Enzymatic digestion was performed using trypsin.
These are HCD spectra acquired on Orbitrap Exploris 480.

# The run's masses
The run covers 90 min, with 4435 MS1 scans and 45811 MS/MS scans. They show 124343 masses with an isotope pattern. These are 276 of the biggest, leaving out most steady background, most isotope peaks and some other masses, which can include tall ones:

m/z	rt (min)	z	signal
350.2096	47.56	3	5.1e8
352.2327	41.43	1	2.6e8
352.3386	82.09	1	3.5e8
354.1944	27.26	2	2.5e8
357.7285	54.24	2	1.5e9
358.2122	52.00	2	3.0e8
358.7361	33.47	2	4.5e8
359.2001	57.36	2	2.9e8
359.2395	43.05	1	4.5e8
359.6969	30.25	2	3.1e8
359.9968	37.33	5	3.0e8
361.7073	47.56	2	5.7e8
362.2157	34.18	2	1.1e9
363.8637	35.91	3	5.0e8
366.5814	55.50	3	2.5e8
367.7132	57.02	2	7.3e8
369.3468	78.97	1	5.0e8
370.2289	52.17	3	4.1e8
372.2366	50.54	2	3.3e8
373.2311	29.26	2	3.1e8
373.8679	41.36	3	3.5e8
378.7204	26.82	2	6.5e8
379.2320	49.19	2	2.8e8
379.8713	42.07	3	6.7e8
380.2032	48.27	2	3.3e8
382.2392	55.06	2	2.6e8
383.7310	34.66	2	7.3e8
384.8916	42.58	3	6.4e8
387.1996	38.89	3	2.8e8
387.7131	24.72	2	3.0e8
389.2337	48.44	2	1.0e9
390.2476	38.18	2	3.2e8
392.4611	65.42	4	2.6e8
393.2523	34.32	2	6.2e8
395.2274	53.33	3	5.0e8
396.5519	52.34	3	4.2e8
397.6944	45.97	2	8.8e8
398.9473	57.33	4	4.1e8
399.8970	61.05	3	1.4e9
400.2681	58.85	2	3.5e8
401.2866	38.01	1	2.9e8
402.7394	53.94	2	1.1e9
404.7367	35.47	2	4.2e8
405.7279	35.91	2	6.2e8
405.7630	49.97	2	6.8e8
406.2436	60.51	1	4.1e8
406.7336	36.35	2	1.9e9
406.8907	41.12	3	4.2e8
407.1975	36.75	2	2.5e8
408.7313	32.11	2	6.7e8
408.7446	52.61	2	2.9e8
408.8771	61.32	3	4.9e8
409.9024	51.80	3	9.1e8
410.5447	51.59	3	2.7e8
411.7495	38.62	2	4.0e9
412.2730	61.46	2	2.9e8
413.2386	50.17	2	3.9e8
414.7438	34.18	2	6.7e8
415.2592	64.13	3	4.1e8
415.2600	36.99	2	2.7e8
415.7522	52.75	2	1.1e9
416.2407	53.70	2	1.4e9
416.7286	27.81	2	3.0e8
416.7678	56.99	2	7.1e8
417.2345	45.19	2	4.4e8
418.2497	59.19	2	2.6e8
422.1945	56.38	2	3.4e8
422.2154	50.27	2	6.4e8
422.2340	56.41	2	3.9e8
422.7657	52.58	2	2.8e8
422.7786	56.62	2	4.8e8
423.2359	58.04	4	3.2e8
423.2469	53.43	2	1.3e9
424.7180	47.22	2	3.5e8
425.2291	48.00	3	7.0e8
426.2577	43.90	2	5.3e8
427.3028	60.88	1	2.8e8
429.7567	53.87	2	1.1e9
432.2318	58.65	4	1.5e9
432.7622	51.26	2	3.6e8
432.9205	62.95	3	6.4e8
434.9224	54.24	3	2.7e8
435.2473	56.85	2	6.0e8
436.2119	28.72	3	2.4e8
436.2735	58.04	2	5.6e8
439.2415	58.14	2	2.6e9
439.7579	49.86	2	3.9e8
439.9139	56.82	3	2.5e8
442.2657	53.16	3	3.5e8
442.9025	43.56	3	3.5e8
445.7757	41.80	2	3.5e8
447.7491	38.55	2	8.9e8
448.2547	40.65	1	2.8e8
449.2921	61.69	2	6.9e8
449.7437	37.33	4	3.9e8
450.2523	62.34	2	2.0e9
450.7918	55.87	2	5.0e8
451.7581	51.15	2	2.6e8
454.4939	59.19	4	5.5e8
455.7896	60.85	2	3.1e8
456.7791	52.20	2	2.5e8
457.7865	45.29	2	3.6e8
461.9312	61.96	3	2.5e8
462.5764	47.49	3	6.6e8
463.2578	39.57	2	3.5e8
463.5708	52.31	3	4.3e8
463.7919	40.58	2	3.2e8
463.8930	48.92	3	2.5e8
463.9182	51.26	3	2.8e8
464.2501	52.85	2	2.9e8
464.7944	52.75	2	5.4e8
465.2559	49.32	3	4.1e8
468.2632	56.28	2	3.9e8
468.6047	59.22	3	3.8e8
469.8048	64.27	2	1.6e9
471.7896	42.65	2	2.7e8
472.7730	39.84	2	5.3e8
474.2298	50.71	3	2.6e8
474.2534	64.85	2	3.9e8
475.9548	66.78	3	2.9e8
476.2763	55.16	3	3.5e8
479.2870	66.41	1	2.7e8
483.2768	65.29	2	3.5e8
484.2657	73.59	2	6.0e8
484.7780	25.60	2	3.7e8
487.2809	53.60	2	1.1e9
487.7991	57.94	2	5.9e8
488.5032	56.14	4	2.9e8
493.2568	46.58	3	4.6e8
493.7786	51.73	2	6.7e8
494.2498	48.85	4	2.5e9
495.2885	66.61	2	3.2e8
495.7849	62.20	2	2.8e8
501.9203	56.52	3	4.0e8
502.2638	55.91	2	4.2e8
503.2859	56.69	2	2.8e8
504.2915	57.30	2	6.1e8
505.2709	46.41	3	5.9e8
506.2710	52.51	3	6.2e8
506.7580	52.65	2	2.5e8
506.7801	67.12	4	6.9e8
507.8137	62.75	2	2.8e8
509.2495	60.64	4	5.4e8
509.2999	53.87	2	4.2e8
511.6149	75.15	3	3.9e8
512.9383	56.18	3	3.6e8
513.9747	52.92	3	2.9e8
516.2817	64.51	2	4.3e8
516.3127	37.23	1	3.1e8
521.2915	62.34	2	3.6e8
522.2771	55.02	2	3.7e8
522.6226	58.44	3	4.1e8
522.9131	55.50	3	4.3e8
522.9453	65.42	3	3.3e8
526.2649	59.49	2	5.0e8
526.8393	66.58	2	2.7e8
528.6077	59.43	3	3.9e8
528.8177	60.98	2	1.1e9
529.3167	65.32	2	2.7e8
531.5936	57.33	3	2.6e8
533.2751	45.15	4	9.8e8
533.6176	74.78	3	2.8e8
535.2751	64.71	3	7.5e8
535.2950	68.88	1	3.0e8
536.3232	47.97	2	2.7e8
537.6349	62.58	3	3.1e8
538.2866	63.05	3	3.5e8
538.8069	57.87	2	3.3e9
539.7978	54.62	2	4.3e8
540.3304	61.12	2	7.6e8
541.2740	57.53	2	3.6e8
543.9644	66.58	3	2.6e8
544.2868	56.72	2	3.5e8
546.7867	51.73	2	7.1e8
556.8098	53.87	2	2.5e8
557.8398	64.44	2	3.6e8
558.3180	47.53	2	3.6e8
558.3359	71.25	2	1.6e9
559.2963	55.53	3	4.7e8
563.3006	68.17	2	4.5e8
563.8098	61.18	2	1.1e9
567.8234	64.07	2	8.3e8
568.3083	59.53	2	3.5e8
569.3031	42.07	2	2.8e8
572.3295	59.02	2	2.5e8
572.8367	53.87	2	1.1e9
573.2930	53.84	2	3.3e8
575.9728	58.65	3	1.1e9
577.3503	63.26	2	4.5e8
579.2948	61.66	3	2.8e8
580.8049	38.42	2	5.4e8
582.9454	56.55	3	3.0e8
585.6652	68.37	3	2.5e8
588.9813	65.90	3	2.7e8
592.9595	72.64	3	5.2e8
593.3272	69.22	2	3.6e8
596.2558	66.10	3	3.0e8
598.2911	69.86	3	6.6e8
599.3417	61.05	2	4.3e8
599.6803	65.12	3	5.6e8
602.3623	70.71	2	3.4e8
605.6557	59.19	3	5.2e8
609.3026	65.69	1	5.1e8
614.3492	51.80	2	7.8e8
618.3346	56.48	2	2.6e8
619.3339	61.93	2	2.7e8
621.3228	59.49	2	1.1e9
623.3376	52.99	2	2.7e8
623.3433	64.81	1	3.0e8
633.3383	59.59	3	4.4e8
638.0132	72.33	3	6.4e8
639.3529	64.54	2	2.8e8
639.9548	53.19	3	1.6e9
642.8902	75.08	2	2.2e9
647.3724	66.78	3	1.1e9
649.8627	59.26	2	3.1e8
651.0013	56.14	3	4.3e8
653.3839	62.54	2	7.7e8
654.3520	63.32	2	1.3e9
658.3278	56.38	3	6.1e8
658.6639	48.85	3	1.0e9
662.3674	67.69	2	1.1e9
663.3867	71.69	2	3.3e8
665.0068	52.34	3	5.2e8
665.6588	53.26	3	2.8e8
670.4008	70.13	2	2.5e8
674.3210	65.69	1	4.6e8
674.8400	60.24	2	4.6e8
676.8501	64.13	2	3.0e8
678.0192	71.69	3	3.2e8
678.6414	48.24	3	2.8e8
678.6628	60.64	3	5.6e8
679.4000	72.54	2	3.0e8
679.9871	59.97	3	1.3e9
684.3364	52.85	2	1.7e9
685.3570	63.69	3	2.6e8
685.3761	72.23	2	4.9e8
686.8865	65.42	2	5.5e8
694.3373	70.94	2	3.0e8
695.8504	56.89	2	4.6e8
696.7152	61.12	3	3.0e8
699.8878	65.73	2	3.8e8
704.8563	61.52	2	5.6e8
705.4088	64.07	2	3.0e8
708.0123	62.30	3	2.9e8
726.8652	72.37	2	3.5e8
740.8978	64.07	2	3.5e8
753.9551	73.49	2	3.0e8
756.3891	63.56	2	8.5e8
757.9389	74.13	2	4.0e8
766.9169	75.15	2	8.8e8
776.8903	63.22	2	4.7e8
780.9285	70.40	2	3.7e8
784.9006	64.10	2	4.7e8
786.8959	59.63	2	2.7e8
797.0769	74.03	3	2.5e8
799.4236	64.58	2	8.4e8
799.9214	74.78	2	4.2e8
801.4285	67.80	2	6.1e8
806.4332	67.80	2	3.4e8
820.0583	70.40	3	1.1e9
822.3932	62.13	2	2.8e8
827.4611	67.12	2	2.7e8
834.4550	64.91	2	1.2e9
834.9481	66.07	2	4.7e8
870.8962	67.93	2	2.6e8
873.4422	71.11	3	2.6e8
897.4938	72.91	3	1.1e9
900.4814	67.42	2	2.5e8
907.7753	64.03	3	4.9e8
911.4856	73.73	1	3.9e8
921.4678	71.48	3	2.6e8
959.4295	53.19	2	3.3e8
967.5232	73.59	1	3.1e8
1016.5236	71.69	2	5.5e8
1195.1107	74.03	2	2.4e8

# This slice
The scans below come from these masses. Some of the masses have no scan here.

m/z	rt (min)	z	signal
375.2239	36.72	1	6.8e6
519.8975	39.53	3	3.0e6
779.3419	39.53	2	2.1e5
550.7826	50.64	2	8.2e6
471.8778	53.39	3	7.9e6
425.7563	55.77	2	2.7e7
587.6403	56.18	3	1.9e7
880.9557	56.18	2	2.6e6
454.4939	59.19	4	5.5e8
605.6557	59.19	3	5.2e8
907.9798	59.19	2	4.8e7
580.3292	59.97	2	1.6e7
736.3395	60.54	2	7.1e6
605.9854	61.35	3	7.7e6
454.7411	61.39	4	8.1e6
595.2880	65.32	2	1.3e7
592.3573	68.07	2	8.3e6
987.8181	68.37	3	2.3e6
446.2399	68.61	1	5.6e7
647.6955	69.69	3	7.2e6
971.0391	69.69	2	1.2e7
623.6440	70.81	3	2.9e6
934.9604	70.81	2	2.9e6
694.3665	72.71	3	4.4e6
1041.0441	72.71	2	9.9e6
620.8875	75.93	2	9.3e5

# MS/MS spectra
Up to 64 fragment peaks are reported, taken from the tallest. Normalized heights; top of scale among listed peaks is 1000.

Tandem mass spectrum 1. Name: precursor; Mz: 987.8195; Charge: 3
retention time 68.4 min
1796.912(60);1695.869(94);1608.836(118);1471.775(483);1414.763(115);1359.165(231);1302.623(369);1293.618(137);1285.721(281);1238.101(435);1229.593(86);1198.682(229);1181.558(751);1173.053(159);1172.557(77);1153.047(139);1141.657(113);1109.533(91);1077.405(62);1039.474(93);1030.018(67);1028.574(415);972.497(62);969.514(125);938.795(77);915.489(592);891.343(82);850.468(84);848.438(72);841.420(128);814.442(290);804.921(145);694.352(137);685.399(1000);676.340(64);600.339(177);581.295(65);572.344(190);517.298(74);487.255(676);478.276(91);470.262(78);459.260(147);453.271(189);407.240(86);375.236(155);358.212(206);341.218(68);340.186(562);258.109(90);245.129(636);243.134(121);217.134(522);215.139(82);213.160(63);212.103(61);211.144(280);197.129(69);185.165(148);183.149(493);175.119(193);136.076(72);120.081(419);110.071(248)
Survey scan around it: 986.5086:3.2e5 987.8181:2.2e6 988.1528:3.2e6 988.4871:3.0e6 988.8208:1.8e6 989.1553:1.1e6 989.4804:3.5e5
Match: FPIEIGSC[Carbamidomethyl]NFTSHGESGLLTEPNVSLR - very high, 99%
Matched peaks: {"y6": 685.399, "y22²⁺": 1181.558, "b4": 487.255, "b2": 245.129, "y8": 915.489, "int. PIE": 340.186, "a2": 217.134, "int. PI-CO": 183.149, "y14": 1471.775, "y23²⁺": 1238.101, "Imm-F": 120.081, "y9": 1028.574, "y24²⁺": 1302.623, "y7": 814.442, "y12": 1285.721, "int. PI": 211.144, "Imm-H": 110.071, "y25²⁺": 1359.165, "y11": 1198.682, "b3": 358.212, "y1": 175.119, "a5": 572.344, "int. PIEI": 453.271, "b5": 600.339, "y22-NH3²⁺": 1173.053, "y3": 375.236, "a4": 459.260, "y15²⁺": 804.921, "y21²⁺": 1153.047, "y24-H2O²⁺": 1293.618, "int. IE": 243.134, "y15": 1608.836, "y13": 1414.763, "y10": 1141.657, "y16": 1695.869, "y20²⁺": 1109.533, "y23-NH3²⁺": 1229.593, "int. LT": 215.139, "y22-H2O²⁺": 1172.557, "y26³⁺": 938.795, "y16²⁺": 848.438, "int. LT-H2O": 197.129, "y18²⁺": 972.497, "int. PN": 212.103, "y17": 1796.912}

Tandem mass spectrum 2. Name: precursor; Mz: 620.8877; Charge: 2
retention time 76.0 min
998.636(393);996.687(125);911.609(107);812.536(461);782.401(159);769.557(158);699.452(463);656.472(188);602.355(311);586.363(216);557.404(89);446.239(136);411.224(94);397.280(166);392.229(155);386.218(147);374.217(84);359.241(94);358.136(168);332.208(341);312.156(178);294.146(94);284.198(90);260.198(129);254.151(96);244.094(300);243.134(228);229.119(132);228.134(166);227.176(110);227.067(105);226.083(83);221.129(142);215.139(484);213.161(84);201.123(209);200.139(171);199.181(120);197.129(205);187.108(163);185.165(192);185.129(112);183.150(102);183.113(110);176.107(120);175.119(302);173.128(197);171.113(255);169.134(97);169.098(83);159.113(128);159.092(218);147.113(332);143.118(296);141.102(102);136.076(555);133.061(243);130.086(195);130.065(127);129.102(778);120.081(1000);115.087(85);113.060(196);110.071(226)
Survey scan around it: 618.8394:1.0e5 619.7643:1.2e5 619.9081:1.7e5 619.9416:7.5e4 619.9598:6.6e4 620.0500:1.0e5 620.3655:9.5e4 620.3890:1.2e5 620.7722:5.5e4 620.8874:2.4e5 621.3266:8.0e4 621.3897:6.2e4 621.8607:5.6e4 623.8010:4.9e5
Match: ELSVLLNLLAR - very high, 99%
Matched peaks: {"a2": 215.139, "y6": 699.452, "y7": 812.536, "y9": 998.636, "y1": 175.119, "b2": 243.134, "y5": 586.363, "b3-H2O": 312.156, "y8": 911.609, "b4-H2O": 411.224, "y3": 359.241}

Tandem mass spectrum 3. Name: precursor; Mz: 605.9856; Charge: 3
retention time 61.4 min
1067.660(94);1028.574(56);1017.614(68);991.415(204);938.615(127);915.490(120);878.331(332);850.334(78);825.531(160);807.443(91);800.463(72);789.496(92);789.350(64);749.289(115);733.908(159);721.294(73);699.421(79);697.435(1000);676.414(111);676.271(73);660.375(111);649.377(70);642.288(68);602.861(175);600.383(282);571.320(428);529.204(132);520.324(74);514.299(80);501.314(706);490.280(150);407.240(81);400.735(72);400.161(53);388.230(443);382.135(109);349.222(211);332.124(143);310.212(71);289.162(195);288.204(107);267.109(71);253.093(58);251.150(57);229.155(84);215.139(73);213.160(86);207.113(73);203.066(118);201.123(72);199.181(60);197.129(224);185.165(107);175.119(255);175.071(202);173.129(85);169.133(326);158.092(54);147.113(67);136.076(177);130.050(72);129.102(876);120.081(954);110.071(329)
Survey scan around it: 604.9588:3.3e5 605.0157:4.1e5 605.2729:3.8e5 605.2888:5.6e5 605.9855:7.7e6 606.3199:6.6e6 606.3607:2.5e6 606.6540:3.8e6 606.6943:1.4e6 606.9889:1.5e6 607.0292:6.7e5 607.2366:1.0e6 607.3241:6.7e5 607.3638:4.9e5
Match: DSFFN[Deamidated]HEIKPVIVGGR - very high, 99%
Matched peaks: {"y7": 697.435, "Imm-F": 120.081, "y5": 501.314, "y4": 388.230, "b7": 878.331, "Imm-H": 110.071, "int. PV-CO": 169.133, "y6": 600.383, "y1": 175.119, "int. PV": 197.129, "y7²⁺": 349.222, "b8": 991.415, "a2": 175.071, "y3": 289.162, "y11²⁺": 602.861, "y8": 825.531, "y13²⁺": 733.908, "b3-H2O": 332.124, "int. FN[Deamidated]HE": 529.204, "y9": 938.615, "b2": 203.066, "b6": 749.289, "y12²⁺": 660.375, "int. N[Deamidated]HE": 382.135, "int. VI-CO": 185.165, "y10": 1067.660, "y14²⁺": 807.443, "int. VI": 213.160, "a7": 850.334, "a6": 721.294, "int. PVI": 310.212, "int. HE": 267.109, "int. N[Deamidated]H": 253.093, "y1-NH3": 158.092, "int. FN[Deamidated]H": 400.161}

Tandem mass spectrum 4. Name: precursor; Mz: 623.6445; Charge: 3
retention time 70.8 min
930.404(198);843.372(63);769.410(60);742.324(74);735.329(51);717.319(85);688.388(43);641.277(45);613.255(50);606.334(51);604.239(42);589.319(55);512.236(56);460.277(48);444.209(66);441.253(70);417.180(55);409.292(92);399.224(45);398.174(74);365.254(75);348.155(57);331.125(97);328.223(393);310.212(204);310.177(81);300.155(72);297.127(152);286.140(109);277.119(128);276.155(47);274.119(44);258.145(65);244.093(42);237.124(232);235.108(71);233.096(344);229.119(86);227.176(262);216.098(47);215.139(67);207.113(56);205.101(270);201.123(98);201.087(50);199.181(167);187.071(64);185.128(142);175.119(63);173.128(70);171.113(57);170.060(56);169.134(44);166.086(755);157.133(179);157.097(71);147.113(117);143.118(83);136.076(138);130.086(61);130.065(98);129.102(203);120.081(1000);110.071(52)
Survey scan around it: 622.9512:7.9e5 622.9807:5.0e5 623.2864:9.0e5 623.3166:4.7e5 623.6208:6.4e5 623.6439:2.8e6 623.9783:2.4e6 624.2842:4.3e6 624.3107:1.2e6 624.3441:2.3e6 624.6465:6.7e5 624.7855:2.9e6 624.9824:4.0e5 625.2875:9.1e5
Match: ALLDAVADAVSTTESDYK - very high, 99%
Matched peaks: {"y1-H2O": 129.102, "y8": 930.404, "a2": 157.133, "b2": 185.128, "Imm-Y": 136.076, "y1": 147.113, "y2": 310.177, "y6": 742.324, "y7": 843.372, "y1-NH3": 130.086, "b8": 769.410, "y4": 512.236, "y5": 641.277}

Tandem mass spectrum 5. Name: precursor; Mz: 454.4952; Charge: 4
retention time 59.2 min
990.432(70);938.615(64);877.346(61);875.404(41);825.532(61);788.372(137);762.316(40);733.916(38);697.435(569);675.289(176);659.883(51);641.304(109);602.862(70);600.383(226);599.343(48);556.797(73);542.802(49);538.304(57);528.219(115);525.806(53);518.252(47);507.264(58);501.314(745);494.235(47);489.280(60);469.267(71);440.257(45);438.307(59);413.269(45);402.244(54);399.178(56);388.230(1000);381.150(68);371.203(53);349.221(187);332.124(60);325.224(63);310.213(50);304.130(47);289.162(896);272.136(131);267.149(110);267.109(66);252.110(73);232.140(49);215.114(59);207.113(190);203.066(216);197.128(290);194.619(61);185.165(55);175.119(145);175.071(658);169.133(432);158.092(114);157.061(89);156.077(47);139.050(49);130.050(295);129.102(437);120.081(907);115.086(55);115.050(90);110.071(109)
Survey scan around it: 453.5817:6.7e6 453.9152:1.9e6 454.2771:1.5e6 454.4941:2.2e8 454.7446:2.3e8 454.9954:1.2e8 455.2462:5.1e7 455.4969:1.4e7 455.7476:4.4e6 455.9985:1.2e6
Against scan 3, this peptide measures about 0.98 Da lighter. The peaks in common include that scan's y4, y5, y6, y7, y7²⁺, y8, y9 and y11²⁺. Shifted by that mass, divided by the ion's charge: scan 3's b7 to 877.346, b8 to 990.432, y12²⁺ to 659.883.
Match: DSFFNHEIKPVIVGGR - very high, 99%
Matched peaks: {"y4": 388.230, "Imm-F": 120.081, "y3": 289.162, "y5": 501.314, "a2": 175.071, "y7": 697.435, "int. PV-CO": 169.133, "int. PV": 197.128, "y6": 600.383, "b2": 203.066, "y7²⁺": 349.221, "y1": 175.119, "y3-NH3": 272.136, "int. FNHE": 528.219, "y1-NH3": 158.092, "Imm-H": 110.071, "int. GG": 115.050, "int. NH": 252.110, "y11²⁺": 602.862, "b8": 990.432, "int. NHE": 381.150, "int. HE": 267.109, "y9": 938.615, "int. KPV": 325.224, "y4²⁺": 194.619, "b7": 877.346, "y8": 825.532, "y13³⁺": 489.280, "b3-H2O": 332.124, "y2-NH3": 215.114, "int. IKPV": 438.307, "y14³⁺": 538.304, "int. FNH": 399.178, "y11³⁺": 402.244, "y4-NH3": 371.203, "y12²⁺": 659.883, "int. PVI": 310.213, "y2": 232.140, "int. NHEI": 494.235, "y8²⁺": 413.269, "y12³⁺": 440.257}

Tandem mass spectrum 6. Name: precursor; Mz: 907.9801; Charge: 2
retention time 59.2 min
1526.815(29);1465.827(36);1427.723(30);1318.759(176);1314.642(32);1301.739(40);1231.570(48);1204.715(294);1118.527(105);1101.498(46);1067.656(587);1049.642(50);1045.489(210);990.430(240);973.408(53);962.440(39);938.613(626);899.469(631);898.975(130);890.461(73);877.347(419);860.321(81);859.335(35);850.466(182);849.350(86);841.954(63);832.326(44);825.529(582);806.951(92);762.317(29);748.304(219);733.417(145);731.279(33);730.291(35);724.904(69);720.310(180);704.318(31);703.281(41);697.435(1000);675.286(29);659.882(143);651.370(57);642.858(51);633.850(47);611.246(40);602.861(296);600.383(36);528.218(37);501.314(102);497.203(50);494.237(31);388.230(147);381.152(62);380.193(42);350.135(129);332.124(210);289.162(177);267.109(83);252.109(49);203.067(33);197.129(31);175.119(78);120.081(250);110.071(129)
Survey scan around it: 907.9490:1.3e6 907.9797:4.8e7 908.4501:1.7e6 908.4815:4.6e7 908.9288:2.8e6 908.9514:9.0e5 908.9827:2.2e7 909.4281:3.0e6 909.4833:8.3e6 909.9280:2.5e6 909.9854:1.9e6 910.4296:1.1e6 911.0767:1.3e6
Same neutral mass as scan 5, at another charge and at about the same time. The peaks in common include scan 5's y4, y5, y6, y7, y8, y9, y11²⁺ and y12²⁺.
Match: DSFFNHEIKPVIVGGR - very high, 99%
Matched peaks: {"y7": 697.435, "prec-NH3²⁺": 899.469, "y9": 938.613, "y10": 1067.656, "y8": 825.529, "b7": 877.347, "y11²⁺": 602.861, "y11": 1204.715, "Imm-F": 120.081, "b8": 990.430, "b6": 748.304, "b3-H2O": 332.124, "y15²⁺": 850.466, "a6": 720.310, "y3": 289.162, "y12": 1318.759, "y4": 388.230, "y13²⁺": 733.417, "y12²⁺": 659.882, "prec-H2O²⁺": 898.975, "Imm-H": 110.071, "b3": 350.135, "b9": 1118.527, "y5": 501.314, "y14²⁺": 806.951, "a7": 849.350, "int. HE": 267.109, "b7-NH3": 860.321, "y1": 175.119, "y13-NH3²⁺": 724.904, "y15-NH3²⁺": 841.954, "int. NHE": 381.152, "y12-NH3²⁺": 651.370, "b8-NH3": 973.408, "b4": 497.203, "y10-H2O": 1049.642, "int. NH": 252.109, "b9-NH3": 1101.498, "int. HEI": 380.193, "y12-NH3": 1301.739, "b5": 611.246, "a8": 962.440, "int. FNHE": 528.218, "y13": 1465.827, "y6": 600.383, "b6-H2O": 730.291, "b7-H2O": 859.335, "b2": 203.067, "b6-NH3": 731.279, "b11": 1314.642, "int. PV": 197.129, "int. NHEI": 494.237, "b12": 1427.723}

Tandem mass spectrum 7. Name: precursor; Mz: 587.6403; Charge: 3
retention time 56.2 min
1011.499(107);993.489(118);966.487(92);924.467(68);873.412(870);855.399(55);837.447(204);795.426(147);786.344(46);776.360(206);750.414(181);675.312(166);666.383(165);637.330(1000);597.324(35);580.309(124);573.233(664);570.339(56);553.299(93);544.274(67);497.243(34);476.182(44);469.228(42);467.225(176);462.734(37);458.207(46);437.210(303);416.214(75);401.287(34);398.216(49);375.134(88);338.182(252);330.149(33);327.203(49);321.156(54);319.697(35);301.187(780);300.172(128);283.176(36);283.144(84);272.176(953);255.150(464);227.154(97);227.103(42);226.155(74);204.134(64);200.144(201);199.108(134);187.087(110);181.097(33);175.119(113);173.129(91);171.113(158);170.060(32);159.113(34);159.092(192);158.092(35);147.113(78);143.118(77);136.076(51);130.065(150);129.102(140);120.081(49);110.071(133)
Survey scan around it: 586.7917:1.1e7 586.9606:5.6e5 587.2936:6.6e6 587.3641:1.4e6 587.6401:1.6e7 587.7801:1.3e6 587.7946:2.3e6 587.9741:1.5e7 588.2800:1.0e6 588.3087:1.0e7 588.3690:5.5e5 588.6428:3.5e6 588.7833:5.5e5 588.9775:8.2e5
Match: TPKPELEESLGIEYR - very high, 99%
Matched peaks: {"y5": 637.330, "y2": 338.182, "y7": 837.447, "y6": 750.414, "y3": 467.225, "b6": 666.383, "a2": 171.113, "b7": 795.426, "b2": 199.108, "y4": 580.309, "b9-H2O": 993.489, "y1": 175.119, "b9": 1011.499, "b5": 553.299, "y8": 966.487, "b8": 924.467, "y2-NH3": 321.156, "Imm-Y": 136.076, "b3": 327.203, "b7²⁺": 398.216, "int. PELE": 469.228, "b8²⁺": 462.734, "y1-NH3": 158.092, "b9-H2O²⁺": 497.243, "b2-H2O": 181.097}
Probably co-isolated: WLPTMQDPGK, charge 2, m/z 586.79; its peaks: y1 147.113, y2 204.134, b2 300.172, y3 301.187, y4 416.214, y5 544.274, y6 675.312, y7 776.360, y8 873.412

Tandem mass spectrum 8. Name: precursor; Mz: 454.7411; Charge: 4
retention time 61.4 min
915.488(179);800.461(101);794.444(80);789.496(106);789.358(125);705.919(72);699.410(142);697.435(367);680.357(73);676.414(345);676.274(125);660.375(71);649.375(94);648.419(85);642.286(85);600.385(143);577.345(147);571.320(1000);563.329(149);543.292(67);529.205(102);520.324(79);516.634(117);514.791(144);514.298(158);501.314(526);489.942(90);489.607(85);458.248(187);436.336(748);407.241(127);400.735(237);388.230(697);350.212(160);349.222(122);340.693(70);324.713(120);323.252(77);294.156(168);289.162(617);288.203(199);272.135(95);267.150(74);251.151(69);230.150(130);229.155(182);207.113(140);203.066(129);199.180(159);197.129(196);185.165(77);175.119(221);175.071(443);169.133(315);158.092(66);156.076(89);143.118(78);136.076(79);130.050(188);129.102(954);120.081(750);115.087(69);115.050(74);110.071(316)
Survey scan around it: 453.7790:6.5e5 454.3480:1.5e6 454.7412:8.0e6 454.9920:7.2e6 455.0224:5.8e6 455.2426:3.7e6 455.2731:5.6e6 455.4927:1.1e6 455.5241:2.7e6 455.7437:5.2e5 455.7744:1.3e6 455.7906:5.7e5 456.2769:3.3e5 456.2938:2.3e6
The same neutral mass as scan 3, in a different charge state and at about the same time. Shared peaks include scan 3's y1, y3, y4, y5, y6, y7, y7²⁺ and y12²⁺.
Match: DSFFN[Deamidated]HEIKPVIVGGR - high, 90%
Matched peaks: {"Imm-F": 120.081, "y4": 388.230, "y3": 289.162, "y5": 501.314, "a2": 175.071, "y7": 697.435, "Imm-H": 110.071, "y1": 175.119, "y6": 600.385, "b2": 203.066, "y7²⁺": 349.222, "int. FN[Deamidated]HE": 529.205, "y3-NH3": 272.135, "y13³⁺ iso1": 489.942, "y13³⁺": 489.607, "y12²⁺": 660.375, "y1-NH3": 158.092}

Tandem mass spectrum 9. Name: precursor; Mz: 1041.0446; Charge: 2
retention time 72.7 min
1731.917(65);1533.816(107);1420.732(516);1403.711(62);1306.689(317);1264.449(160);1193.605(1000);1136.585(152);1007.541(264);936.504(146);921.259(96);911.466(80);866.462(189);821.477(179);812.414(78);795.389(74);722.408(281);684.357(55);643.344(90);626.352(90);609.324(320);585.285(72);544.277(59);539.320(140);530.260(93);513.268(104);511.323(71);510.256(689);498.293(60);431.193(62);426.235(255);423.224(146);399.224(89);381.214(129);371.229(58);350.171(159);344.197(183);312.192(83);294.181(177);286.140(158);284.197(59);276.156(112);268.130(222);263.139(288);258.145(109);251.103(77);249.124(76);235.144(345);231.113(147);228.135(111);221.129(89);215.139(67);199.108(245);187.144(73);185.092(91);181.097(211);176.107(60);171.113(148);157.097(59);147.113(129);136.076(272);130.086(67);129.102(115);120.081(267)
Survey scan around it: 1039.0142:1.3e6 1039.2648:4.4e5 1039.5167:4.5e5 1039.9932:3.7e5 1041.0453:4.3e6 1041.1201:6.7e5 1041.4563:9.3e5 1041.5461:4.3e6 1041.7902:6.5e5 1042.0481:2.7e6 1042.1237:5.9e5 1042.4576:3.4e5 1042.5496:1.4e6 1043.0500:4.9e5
Match: VYSPTINLGEADVLVSFEK - very high, 99%
Matched peaks: {"y11": 1193.605, "y4": 510.256, "y13": 1420.732, "a2": 235.144, "y5": 609.324, "y12": 1306.689, "b2": 263.139, "y6": 722.408, "Imm-Y": 136.076, "Imm-F": 120.081, "y9": 1007.541, "int. PTIN": 426.235, "int. PT": 199.108, "int. SPT-H2O": 268.130, "int. PT-H2O": 181.097, "y16²⁺": 866.462, "y7": 821.477, "int. PTI-H2O": 294.181, "b3": 350.171, "int. SPT": 286.140, "y10": 1136.585, "int. LG": 171.113, "y8": 936.504, "y3": 423.224, "int. PTINL": 539.320, "y1": 147.113, "y1-H2O": 129.102, "y2": 276.156, "int. IN": 228.135, "y2-H2O": 258.145, "y14": 1533.816, "b5-H2O": 530.260, "int. SP": 185.092, "b6-H2O": 643.344, "int. SPTI": 399.224, "int. PTI": 312.192, "int. YS": 251.103, "int. TI-CO": 187.144, "int. TI": 215.139, "y1-NH3": 130.086, "y16": 1731.917, "y13-NH3": 1403.711, "int. SP-CO": 157.097}

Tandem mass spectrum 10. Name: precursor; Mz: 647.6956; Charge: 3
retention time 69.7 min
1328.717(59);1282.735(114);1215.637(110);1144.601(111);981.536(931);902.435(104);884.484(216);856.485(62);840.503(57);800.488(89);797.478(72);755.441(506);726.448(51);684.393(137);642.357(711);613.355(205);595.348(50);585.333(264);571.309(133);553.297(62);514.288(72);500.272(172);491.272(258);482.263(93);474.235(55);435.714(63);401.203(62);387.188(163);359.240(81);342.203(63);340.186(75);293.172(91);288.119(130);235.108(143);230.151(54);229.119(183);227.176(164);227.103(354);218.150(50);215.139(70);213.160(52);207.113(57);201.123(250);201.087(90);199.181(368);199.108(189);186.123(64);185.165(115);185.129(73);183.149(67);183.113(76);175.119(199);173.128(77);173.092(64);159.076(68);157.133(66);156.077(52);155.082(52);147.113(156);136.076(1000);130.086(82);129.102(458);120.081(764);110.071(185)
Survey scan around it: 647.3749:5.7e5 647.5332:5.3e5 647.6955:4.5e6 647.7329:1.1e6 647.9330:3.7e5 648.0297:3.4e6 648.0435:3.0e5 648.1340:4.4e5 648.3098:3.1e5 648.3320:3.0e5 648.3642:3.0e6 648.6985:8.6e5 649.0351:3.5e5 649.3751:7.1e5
Match: IISAEVIAYPELGPEAIR - very high, 99%
Matched peaks: {"Imm-Y": 136.076, "y9": 981.536, "y6": 642.357, "y7": 755.441, "a2": 199.181, "int. PE": 227.103, "y5": 585.333, "y9²⁺": 491.272, "int. IS": 201.123, "y8": 884.484, "b6": 613.355, "y1": 175.119, "int. PE-CO": 199.108, "int. EV": 229.119, "b2": 227.176, "int. SAEV": 387.188, "int. AY": 235.108, "int. SAE": 288.119, "int. VI-CO": 185.165, "y10": 1144.601, "y11": 1215.637, "y9-H2O²⁺": 482.263, "y5²⁺": 293.172, "int. AE": 201.087, "y3": 359.240, "int. IS-CO": 173.128, "int. IS-H2O": 183.113, "int. PEL": 340.186, "int. IA": 185.129, "b5": 514.288, "b8": 797.478, "int. SA": 159.076, "int. IA-CO": 157.133, "int. AE-CO": 173.092, "int. EVI": 342.203, "int. ISAE": 401.203, "y12": 1328.717, "int. AY-CO": 207.113, "int. VI": 213.160, "int. GP": 155.082, "b6-H2O": 595.348}

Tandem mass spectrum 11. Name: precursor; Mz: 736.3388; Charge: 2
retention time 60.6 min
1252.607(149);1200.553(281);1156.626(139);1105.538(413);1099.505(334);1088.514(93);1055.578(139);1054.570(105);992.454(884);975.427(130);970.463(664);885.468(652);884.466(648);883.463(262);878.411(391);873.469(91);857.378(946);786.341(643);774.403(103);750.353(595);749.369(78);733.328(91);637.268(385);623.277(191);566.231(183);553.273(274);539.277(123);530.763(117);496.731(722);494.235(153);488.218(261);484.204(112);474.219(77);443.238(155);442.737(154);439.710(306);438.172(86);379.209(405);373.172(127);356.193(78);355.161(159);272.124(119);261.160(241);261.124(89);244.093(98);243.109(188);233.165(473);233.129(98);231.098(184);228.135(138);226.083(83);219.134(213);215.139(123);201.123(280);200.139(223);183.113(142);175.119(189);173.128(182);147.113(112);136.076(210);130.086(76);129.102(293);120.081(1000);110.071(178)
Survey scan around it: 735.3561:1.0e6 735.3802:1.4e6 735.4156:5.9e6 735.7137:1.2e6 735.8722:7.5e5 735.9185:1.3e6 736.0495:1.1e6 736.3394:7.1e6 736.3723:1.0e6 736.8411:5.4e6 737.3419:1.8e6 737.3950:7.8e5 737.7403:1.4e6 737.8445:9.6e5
Match: GDVTELAYEDFGR - very high, 99%
Matched peaks: {"Imm-F": 120.081, "y7": 857.378, "y8": 970.463, "y6": 786.341, "y3": 379.209, "y9": 1099.505, "y10": 1200.553, "Imm-Y": 136.076, "y5": 623.277, "y1": 175.119, "b4-H2O": 355.161, "y4": 494.235, "b4": 373.172, "b3": 272.124, "b5-H2O": 484.204}

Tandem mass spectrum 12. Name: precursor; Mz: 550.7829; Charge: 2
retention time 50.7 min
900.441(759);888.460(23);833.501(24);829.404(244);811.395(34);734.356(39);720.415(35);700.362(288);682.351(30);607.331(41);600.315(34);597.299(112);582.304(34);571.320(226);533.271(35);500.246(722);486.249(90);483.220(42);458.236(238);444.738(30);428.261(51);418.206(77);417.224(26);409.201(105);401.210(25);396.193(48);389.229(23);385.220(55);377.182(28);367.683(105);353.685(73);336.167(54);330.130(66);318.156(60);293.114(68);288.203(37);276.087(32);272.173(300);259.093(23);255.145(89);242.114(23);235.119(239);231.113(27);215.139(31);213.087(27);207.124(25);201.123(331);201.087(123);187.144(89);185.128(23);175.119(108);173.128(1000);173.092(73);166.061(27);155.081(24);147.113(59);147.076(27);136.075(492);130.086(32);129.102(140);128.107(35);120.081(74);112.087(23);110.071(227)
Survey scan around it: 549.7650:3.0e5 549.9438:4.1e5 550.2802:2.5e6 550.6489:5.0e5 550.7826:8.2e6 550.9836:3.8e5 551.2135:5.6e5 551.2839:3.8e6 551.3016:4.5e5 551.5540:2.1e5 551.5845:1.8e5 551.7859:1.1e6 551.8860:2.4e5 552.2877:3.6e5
Match: SIAEELGEPR - very high, 99%
Matched peaks: {"a2": 173.128, "y8": 900.441, "b2": 201.123, "y2": 272.173, "y4": 458.236, "y5": 571.320, "int. AE": 201.087, "y1": 175.119, "y2-NH3": 255.145, "int. AE-CO": 173.092, "int. AEE": 330.130, "Imm-R-NH3": 112.087, "int. EE": 259.093, "int. IA": 185.128}

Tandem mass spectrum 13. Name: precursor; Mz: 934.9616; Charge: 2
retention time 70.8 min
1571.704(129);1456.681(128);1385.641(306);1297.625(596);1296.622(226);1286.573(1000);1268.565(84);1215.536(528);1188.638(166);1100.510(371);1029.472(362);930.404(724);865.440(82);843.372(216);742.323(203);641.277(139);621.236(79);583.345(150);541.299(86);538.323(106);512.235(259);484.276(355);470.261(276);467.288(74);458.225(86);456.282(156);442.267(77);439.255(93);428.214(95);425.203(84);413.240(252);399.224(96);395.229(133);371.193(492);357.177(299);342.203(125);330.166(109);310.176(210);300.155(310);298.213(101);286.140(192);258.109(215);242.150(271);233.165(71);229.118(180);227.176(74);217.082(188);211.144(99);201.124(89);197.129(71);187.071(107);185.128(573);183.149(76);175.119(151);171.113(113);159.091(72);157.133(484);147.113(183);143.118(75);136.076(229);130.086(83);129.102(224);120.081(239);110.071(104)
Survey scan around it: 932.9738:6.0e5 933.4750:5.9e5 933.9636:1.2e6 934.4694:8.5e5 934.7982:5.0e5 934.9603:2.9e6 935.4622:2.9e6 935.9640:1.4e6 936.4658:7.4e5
Same neutral mass as scan 4, in a different charge state and at about the same time. The peaks in common include that scan's b2, y1, y2, y4, y5, y6, y7 and y8.
Match: ALLDAVADAVSTTESDYK - very high, 99%
Matched peaks: {"y12": 1286.573, "y8": 930.404, "b2": 185.128, "y11": 1215.536, "a2": 157.133, "y10": 1100.510, "y9": 1029.472, "b5": 484.276, "int. LDA": 300.155, "y13": 1385.641, "int. DAVA": 357.177, "int. AVA": 242.150, "y4": 512.235, "b4": 413.240, "Imm-Y": 136.076, "y1-H2O": 129.102, "y7": 843.372, "int. ADA": 258.109, "y2": 310.176, "y6": 742.323, "int. DAV": 286.140, "int. ES": 217.082, "y1": 147.113, "int. LD": 229.118, "a5": 456.282, "b6": 583.345, "y5": 641.277, "b4-H2O": 395.229, "y15": 1571.704, "y14": 1456.681, "int. LLD": 342.203, "int. AV": 171.113, "int. DA": 187.071, "b3": 298.213, "int. LDAV": 399.224, "int. LD-CO": 201.124, "y3": 425.203, "y12-H2O": 1268.565, "y1-NH3": 130.086, "int. AV-CO": 143.118, "int. LL": 227.176}

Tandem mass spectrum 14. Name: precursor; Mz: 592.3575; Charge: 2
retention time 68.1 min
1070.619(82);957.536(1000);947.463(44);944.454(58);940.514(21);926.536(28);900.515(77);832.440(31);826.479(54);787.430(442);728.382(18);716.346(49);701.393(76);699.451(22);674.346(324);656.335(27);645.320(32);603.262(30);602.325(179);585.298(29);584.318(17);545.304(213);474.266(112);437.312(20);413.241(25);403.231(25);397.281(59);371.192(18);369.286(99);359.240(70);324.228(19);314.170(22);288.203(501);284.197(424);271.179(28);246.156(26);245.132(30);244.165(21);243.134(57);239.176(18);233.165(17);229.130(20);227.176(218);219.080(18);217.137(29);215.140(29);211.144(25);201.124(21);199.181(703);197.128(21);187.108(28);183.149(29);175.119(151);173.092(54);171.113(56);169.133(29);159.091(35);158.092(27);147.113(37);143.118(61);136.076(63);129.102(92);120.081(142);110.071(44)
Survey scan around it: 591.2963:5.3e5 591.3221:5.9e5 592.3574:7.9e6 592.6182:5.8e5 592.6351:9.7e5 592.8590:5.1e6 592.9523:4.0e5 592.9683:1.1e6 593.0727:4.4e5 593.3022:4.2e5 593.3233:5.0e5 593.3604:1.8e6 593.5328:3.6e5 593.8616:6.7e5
Match: IIGLLEAADLR - very high, 99%
Matched peaks: {"y9": 957.536, "a2": 199.181, "y2": 288.203, "y7": 787.430, "b3": 284.197, "y6": 674.346, "b2": 227.176, "y5": 545.304, "y1": 175.119, "y4": 474.266, "a4": 369.286, "y10": 1070.619, "y8": 900.515, "int. IG-CO": 143.118, "b4": 397.281, "int. LE": 243.134, "int. IG": 171.113, "int. LE-CO": 215.140, "y2-NH3": 271.179, "y6-H2O": 656.335, "y1-NH3": 158.092, "int. GLLE": 413.241, "y3": 403.231, "int. LEA": 314.170, "y9-NH3": 940.514, "int. AADL": 371.192}
Probably co-isolated: SEKEELLDMVQDIAR, charge 3, m/z 592.63; its peaks: y2 246.156, y3 359.240, y5 602.325, b5 603.262, y6 701.393, b6 716.346, y7 832.440, b8 944.454, y8 947.463

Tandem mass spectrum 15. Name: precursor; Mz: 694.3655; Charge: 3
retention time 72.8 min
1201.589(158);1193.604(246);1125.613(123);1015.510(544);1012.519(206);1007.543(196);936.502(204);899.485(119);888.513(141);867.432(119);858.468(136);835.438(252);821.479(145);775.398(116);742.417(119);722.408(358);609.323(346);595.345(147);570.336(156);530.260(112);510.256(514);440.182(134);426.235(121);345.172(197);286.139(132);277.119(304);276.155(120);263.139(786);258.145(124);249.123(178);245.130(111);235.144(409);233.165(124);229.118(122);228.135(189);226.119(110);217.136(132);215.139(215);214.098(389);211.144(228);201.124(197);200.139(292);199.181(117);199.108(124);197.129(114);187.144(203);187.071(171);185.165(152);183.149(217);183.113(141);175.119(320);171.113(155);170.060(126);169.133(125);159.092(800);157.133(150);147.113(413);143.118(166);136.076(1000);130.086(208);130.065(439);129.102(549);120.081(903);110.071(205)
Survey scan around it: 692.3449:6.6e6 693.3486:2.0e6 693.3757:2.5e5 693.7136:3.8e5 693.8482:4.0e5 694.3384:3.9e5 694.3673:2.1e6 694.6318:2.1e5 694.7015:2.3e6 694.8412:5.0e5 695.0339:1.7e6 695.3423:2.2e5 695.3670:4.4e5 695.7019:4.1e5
Same neutral mass as scan 9, at another charge and at about the same time. Shared peaks include scan 9's y2, y4, y5, y6, y7, y8, y9 and y11.
Match: VYSPTINLGEADVLVSFEK - very high, 99%
Matched peaks: {"Imm-Y": 136.076, "Imm-F": 120.081, "b2": 263.139, "y1-H2O": 129.102, "y4": 510.256, "y1": 147.113, "a2": 235.144, "y6": 722.408, "y5": 609.323, "y11": 1193.604, "y1-NH3": 130.086, "y8": 936.502, "y9": 1007.543, "y7": 821.479, "int. SPT": 286.139, "y2-H2O": 258.145, "int. PTIN": 426.235, "y2": 276.155, "b7": 775.398, "b5-H2O": 530.260, "b2-H2O": 245.130}

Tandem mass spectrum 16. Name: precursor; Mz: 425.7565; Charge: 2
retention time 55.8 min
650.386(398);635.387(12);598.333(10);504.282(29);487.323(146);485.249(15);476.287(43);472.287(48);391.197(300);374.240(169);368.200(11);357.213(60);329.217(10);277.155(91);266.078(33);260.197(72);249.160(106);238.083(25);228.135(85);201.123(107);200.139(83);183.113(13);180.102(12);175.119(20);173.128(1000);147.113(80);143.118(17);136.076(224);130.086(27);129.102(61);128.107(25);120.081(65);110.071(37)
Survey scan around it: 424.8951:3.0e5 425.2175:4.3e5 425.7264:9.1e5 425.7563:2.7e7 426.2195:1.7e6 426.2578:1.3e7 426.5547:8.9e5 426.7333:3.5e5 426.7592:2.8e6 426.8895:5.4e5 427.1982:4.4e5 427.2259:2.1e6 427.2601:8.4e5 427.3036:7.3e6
Match: SLYINIK - very high, 98%
Matched peaks: {"a2": 173.128, "y5": 650.386, "int. YIN": 391.197, "Imm-Y": 136.076, "y3": 374.240, "y4": 487.323, "b2": 201.123, "int. LY-CO": 249.160, "int. LY": 277.155, "int. IN": 228.135, "int. IN-CO": 200.139, "y1": 147.113, "y2": 260.197, "y1-H2O": 129.102, "y3-NH3": 357.213, "int. LYIN": 504.282, "y1-NH3": 130.086, "b2-H2O": 183.113}

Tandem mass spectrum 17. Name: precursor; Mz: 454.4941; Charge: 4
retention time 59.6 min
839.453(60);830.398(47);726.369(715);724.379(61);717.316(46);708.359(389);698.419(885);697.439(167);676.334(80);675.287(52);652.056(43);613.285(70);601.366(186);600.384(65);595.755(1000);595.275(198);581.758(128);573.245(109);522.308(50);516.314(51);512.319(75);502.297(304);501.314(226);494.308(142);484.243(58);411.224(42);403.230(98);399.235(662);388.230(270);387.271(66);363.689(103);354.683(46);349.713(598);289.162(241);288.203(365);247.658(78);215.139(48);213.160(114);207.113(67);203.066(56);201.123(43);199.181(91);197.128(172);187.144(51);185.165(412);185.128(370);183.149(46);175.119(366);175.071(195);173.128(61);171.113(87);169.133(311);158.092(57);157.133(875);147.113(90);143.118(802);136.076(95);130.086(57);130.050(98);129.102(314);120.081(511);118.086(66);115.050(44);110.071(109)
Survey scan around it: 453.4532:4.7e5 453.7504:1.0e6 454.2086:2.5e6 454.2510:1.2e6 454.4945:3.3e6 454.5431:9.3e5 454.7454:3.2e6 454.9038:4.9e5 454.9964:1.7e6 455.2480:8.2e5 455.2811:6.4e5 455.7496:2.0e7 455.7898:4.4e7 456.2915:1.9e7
The same neutral mass as scan 6, in a different charge state and at about the same time. Recurring here: that scan's b2, y1, y3, y4, y5, y6 and y7.
Match: DSFFNHEIKPVIVGGR - high, 90%
Matched peaks: {"Imm-F": 120.081, "y1": 175.119, "y4": 388.230, "y3": 289.162, "y5": 501.314, "a2": 175.071, "y7": 697.439, "Imm-H": 110.071, "y6": 600.384, "y1-NH3": 158.092, "b2": 203.066}

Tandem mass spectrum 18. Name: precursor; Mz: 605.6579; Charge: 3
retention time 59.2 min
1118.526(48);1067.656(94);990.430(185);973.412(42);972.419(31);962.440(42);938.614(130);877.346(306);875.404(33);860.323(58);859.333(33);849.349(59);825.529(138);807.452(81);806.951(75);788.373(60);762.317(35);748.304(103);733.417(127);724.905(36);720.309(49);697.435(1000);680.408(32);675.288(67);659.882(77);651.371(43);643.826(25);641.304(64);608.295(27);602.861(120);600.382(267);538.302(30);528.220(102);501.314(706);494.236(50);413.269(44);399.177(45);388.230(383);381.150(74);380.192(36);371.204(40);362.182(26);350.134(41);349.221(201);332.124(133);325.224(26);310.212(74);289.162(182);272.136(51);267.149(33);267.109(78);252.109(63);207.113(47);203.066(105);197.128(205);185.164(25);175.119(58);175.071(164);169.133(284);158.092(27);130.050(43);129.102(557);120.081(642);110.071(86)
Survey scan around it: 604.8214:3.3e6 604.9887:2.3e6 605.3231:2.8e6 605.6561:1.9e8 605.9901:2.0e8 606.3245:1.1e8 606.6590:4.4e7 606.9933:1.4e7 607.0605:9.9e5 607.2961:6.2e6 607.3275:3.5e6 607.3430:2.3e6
Same neutral mass as scan 5, at another charge and at about the same time. The peaks in common include scan 5's y7, y7²⁺, y8, y8²⁺, y9, y11²⁺, y12²⁺ and y14³⁺.
Match: DSFFNHEIKPVIVGGR - very high, 99%
Matched peaks: {"y7": 697.435, "y5": 501.314, "Imm-F": 120.081, "y4": 388.230, "b7": 877.346, "int. PV-CO": 169.133, "y6": 600.382, "int. PV": 197.128, "y7²⁺": 349.221, "b8": 990.430, "y3": 289.162, "a2": 175.071, "y8": 825.529, "b3-H2O": 332.124, "y9": 938.614, "y13²⁺": 733.417, "y11²⁺": 602.861, "b2": 203.066, "b6": 748.304, "int. FNHE": 528.220, "y10": 1067.656, "Imm-H": 110.071, "y14²⁺ iso1": 807.452, "int. HE": 267.109, "y12²⁺": 659.882, "y14²⁺": 806.951, "int. NHE": 381.150, "int. PVI": 310.212, "int. NH": 252.109, "a7": 849.349, "y1": 175.119, "b7-NH3": 860.323, "y3-NH3": 272.136, "int. NHEI": 494.236, "a6": 720.309, "b9": 1118.526, "int. FNH": 399.177, "y8²⁺": 413.269, "y12-NH3²⁺": 651.371, "b8-NH3": 973.412, "a8": 962.440, "b3": 350.134, "y4-NH3": 371.204, "int. HEI": 380.192, "y13-NH3²⁺": 724.905, "b7-H2O": 859.333, "y7-NH3": 680.408, "b8-H2O": 972.419, "y14³⁺": 538.302, "b10²⁺": 608.295, "y1-NH3": 158.092, "int. KPV": 325.224, "int. HEI-H2O": 362.182}

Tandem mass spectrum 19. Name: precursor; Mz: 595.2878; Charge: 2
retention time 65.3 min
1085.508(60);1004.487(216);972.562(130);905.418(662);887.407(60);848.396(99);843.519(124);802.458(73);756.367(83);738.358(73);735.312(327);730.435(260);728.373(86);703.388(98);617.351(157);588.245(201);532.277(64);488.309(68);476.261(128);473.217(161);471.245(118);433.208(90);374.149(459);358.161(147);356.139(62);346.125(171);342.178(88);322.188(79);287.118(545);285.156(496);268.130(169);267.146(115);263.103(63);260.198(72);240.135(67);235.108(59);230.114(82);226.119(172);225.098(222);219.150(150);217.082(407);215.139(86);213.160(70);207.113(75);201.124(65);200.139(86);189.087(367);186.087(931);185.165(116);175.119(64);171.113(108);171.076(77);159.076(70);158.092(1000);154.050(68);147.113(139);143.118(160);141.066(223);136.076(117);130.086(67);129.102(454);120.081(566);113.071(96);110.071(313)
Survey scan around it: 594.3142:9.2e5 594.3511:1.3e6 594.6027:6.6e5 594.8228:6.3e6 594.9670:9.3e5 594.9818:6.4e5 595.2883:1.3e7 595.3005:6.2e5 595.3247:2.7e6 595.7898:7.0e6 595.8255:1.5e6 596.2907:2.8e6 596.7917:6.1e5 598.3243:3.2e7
Match: NAVGLFDVSHM - very high, 99%
Matched peaks: {"a2": 158.092, "b2": 186.087, "y8": 905.418, "Imm-F": 120.081, "y2": 287.118, "b3": 285.156, "y3": 374.149, "y6": 735.312, "Imm-H": 110.071, "int. SH": 225.098, "y9": 1004.487, "y5": 588.245, "b3-NH3": 268.130, "y4": 473.217, "int. AV-CO": 143.118, "b3-H2O": 267.146, "int. AV": 171.113, "y7": 848.396, "int. GLFD": 433.208, "b4": 342.178, "int. FD": 263.103, "y3-H2O": 356.139, "y8-H2O": 887.407, "int. FD-CO": 235.108}

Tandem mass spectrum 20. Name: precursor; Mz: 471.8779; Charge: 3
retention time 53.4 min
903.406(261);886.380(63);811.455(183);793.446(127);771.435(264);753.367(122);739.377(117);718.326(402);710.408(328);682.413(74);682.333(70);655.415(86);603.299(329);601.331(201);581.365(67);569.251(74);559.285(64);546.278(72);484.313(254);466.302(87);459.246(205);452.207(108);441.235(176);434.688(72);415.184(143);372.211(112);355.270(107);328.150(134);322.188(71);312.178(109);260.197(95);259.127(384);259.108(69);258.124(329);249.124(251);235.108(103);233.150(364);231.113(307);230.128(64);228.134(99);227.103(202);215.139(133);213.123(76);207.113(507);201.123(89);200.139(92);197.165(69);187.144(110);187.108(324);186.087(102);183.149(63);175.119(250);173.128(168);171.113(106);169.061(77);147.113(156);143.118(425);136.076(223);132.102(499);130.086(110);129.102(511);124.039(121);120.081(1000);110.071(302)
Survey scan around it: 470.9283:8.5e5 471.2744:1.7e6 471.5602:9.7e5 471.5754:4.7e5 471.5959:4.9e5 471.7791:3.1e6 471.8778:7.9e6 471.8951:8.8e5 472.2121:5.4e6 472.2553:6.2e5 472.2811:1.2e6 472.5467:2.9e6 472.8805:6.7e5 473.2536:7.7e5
Match: EFSFGQDGSFHR - very high, 99%
Matched peaks: {"Imm-F": 120.081, "y6": 718.326, "y5": 603.299, "Imm-H": 110.071, "y8": 903.406, "a2": 249.124, "y1": 175.119, "y3": 459.246, "y3-H2O": 441.235, "y7-NH3²⁺": 415.184, "y2": 312.178, "y8²⁺": 452.207, "y10²⁺": 569.251, "y4": 546.278, "b2-H2O": 259.108, "y3²⁺": 230.128, "y8-NH3": 886.380}

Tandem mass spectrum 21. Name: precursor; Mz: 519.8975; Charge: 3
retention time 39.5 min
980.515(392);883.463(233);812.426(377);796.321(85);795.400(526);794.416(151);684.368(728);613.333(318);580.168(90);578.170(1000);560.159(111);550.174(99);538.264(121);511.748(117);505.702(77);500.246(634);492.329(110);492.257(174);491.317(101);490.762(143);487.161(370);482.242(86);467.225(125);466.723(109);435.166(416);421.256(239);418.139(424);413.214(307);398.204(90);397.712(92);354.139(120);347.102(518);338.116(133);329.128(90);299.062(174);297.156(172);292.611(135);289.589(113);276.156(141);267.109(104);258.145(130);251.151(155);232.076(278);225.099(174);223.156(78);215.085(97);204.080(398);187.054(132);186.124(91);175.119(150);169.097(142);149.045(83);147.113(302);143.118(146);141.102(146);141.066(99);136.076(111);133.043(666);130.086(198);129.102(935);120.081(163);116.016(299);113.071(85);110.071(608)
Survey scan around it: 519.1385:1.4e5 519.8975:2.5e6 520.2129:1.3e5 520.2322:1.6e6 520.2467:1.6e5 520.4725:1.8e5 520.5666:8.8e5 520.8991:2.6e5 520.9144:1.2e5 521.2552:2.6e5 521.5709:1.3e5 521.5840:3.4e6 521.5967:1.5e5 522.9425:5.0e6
Match: C[Carbamidomethyl]ADAC[Carbamidomethyl]PAQAISHEK - very high, 99%
Matched peaks: {"b5": 578.170, "y1-H2O": 129.102, "y6": 684.368, "a1": 133.043, "y4": 500.246, "Imm-H": 110.071, "y7-NH3": 795.400, "b3": 347.102, "b4": 418.139, "a2": 204.080, "y9": 980.515, "y7": 812.426, "y5": 613.333, "y3": 413.214, "y1": 147.113, "b2": 232.076, "y8": 883.463, "y1-NH3": 130.086, "int. SH": 225.099, "int. PAQ": 297.156, "y7-H2O": 794.416, "int. PA-CO": 141.102, "y9²⁺": 490.762, "int. PA": 169.097, "y2": 276.156, "y2-H2O": 258.145, "int. ISHE": 467.225, "int. SHE": 354.139, "b5-H2O": 560.159, "int. HE": 267.109, "a5": 550.174, "y7-H2O²⁺": 397.712, "int. AC[Carbamidomethyl]P": 329.128, "y7-NH3²⁺": 398.204}

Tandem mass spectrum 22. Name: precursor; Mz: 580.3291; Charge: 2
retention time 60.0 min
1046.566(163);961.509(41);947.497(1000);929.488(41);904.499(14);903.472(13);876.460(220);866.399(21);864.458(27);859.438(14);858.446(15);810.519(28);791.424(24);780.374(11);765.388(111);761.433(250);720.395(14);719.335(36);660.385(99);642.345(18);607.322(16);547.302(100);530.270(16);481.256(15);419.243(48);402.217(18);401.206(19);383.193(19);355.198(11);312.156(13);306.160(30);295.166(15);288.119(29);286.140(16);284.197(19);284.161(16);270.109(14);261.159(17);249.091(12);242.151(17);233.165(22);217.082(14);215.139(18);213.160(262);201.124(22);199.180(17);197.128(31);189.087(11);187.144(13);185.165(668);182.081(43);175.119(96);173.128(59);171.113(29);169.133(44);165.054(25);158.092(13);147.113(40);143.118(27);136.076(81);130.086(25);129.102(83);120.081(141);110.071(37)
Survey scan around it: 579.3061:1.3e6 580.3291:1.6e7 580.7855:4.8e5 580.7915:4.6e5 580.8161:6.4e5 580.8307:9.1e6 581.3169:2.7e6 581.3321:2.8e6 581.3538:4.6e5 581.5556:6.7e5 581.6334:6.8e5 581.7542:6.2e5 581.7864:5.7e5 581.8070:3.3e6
Match: IVADTLQLMR - very high, 99%
Matched peaks: {"y8": 947.497, "a2": 185.165, "b2": 213.160, "y6": 761.433, "y7": 876.460, "y9": 1046.566, "y4": 547.302, "y5": 660.385, "y1": 175.119, "y3": 419.243, "y8-H2O": 929.488, "int. TL-H2O": 197.128, "y2": 306.160, "int. ADT": 288.119, "int. VA": 171.113, "int. VA-CO": 143.118, "b3": 284.197, "int. TL": 215.139, "y3-NH3": 402.217, "int. LQ": 242.151, "int. VAD": 286.140, "y4-NH3": 530.270, "y7-H2O": 858.446, "int. DT": 217.082, "y7-NH3": 859.438, "int. ADT-H2O": 270.109, "y1-NH3": 158.092, "int. TL-CO": 187.144, "int. DT-CO": 189.087}

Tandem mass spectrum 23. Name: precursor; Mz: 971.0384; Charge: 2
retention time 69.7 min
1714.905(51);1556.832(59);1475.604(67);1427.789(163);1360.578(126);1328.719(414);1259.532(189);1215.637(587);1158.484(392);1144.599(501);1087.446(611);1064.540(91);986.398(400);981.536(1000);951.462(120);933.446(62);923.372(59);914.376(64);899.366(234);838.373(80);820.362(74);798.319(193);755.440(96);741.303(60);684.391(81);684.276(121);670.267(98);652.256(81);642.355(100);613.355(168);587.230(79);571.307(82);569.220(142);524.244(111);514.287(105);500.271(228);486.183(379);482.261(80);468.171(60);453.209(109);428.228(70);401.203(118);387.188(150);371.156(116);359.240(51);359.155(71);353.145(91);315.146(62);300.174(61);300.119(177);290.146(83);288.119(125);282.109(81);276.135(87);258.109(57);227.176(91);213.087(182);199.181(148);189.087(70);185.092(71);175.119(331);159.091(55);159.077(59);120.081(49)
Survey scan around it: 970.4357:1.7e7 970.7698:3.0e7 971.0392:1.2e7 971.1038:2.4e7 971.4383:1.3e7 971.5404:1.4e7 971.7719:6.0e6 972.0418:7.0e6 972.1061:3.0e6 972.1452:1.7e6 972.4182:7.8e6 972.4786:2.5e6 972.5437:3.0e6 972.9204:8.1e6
Same neutral mass as scan 10, at another charge and at about the same time. Shared peaks include that scan's y1, y3, y6, y7, y9, y10, y11 and y12.
Match: IISAEVIAYPELGPEAIR - very high, 99%
Matched peaks: {"y9": 981.536, "y11": 1215.637, "y10": 1144.599, "y12": 1328.719, "y1": 175.119, "b6": 613.355, "y13": 1427.789, "int. SAEV": 387.188, "a2": 199.181, "int. SAE": 288.119, "int. ISAE": 401.203, "b5": 514.287, "y6": 642.355, "y7": 755.440, "b2": 227.176, "y9-H2O²⁺": 482.261, "y14": 1556.832, "y3": 359.240, "y16": 1714.905}

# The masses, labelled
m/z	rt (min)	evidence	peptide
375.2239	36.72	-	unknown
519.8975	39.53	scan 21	C[Carbamidomethyl]ADAC[Carbamidomethyl]PAQAISHEK
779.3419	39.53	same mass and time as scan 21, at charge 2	C[Carbamidomethyl]ADAC[Carbamidomethyl]PAQAISHEK
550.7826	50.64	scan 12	SIAEELGEPR
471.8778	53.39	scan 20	EFSFGQDGSFHR
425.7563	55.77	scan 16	SLYINIK
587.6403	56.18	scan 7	TPKPELEESLGIEYR
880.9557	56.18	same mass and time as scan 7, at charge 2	TPKPELEESLGIEYR
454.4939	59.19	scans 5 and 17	DSFFNHEIKPVIVGGR
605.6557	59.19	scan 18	DSFFNHEIKPVIVGGR
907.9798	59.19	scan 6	DSFFNHEIKPVIVGGR
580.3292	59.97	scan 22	IVADTLQLMR
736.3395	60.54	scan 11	GDVTELAYEDFGR
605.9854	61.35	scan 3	DSFFN[Deamidated]HEIKPVIVGGR
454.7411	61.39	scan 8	DSFFN[Deamidated]HEIKPVIVGGR
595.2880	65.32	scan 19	NAVGLFDVSHM
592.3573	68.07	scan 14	IIGLLEAADLR
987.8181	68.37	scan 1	FPIEIGSC[Carbamidomethyl]NFTSHGESGLLTEPNVSLR
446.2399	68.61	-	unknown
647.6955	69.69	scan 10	IISAEVIAYPELGPEAIR
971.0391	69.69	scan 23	IISAEVIAYPELGPEAIR
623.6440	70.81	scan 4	ALLDAVADAVSTTESDYK
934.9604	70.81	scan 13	ALLDAVADAVSTTESDYK
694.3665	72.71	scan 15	VYSPTINLGEADVLVSFEK
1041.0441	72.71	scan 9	VYSPTINLGEADVLVSFEK
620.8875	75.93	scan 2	ELSVLLNLLAR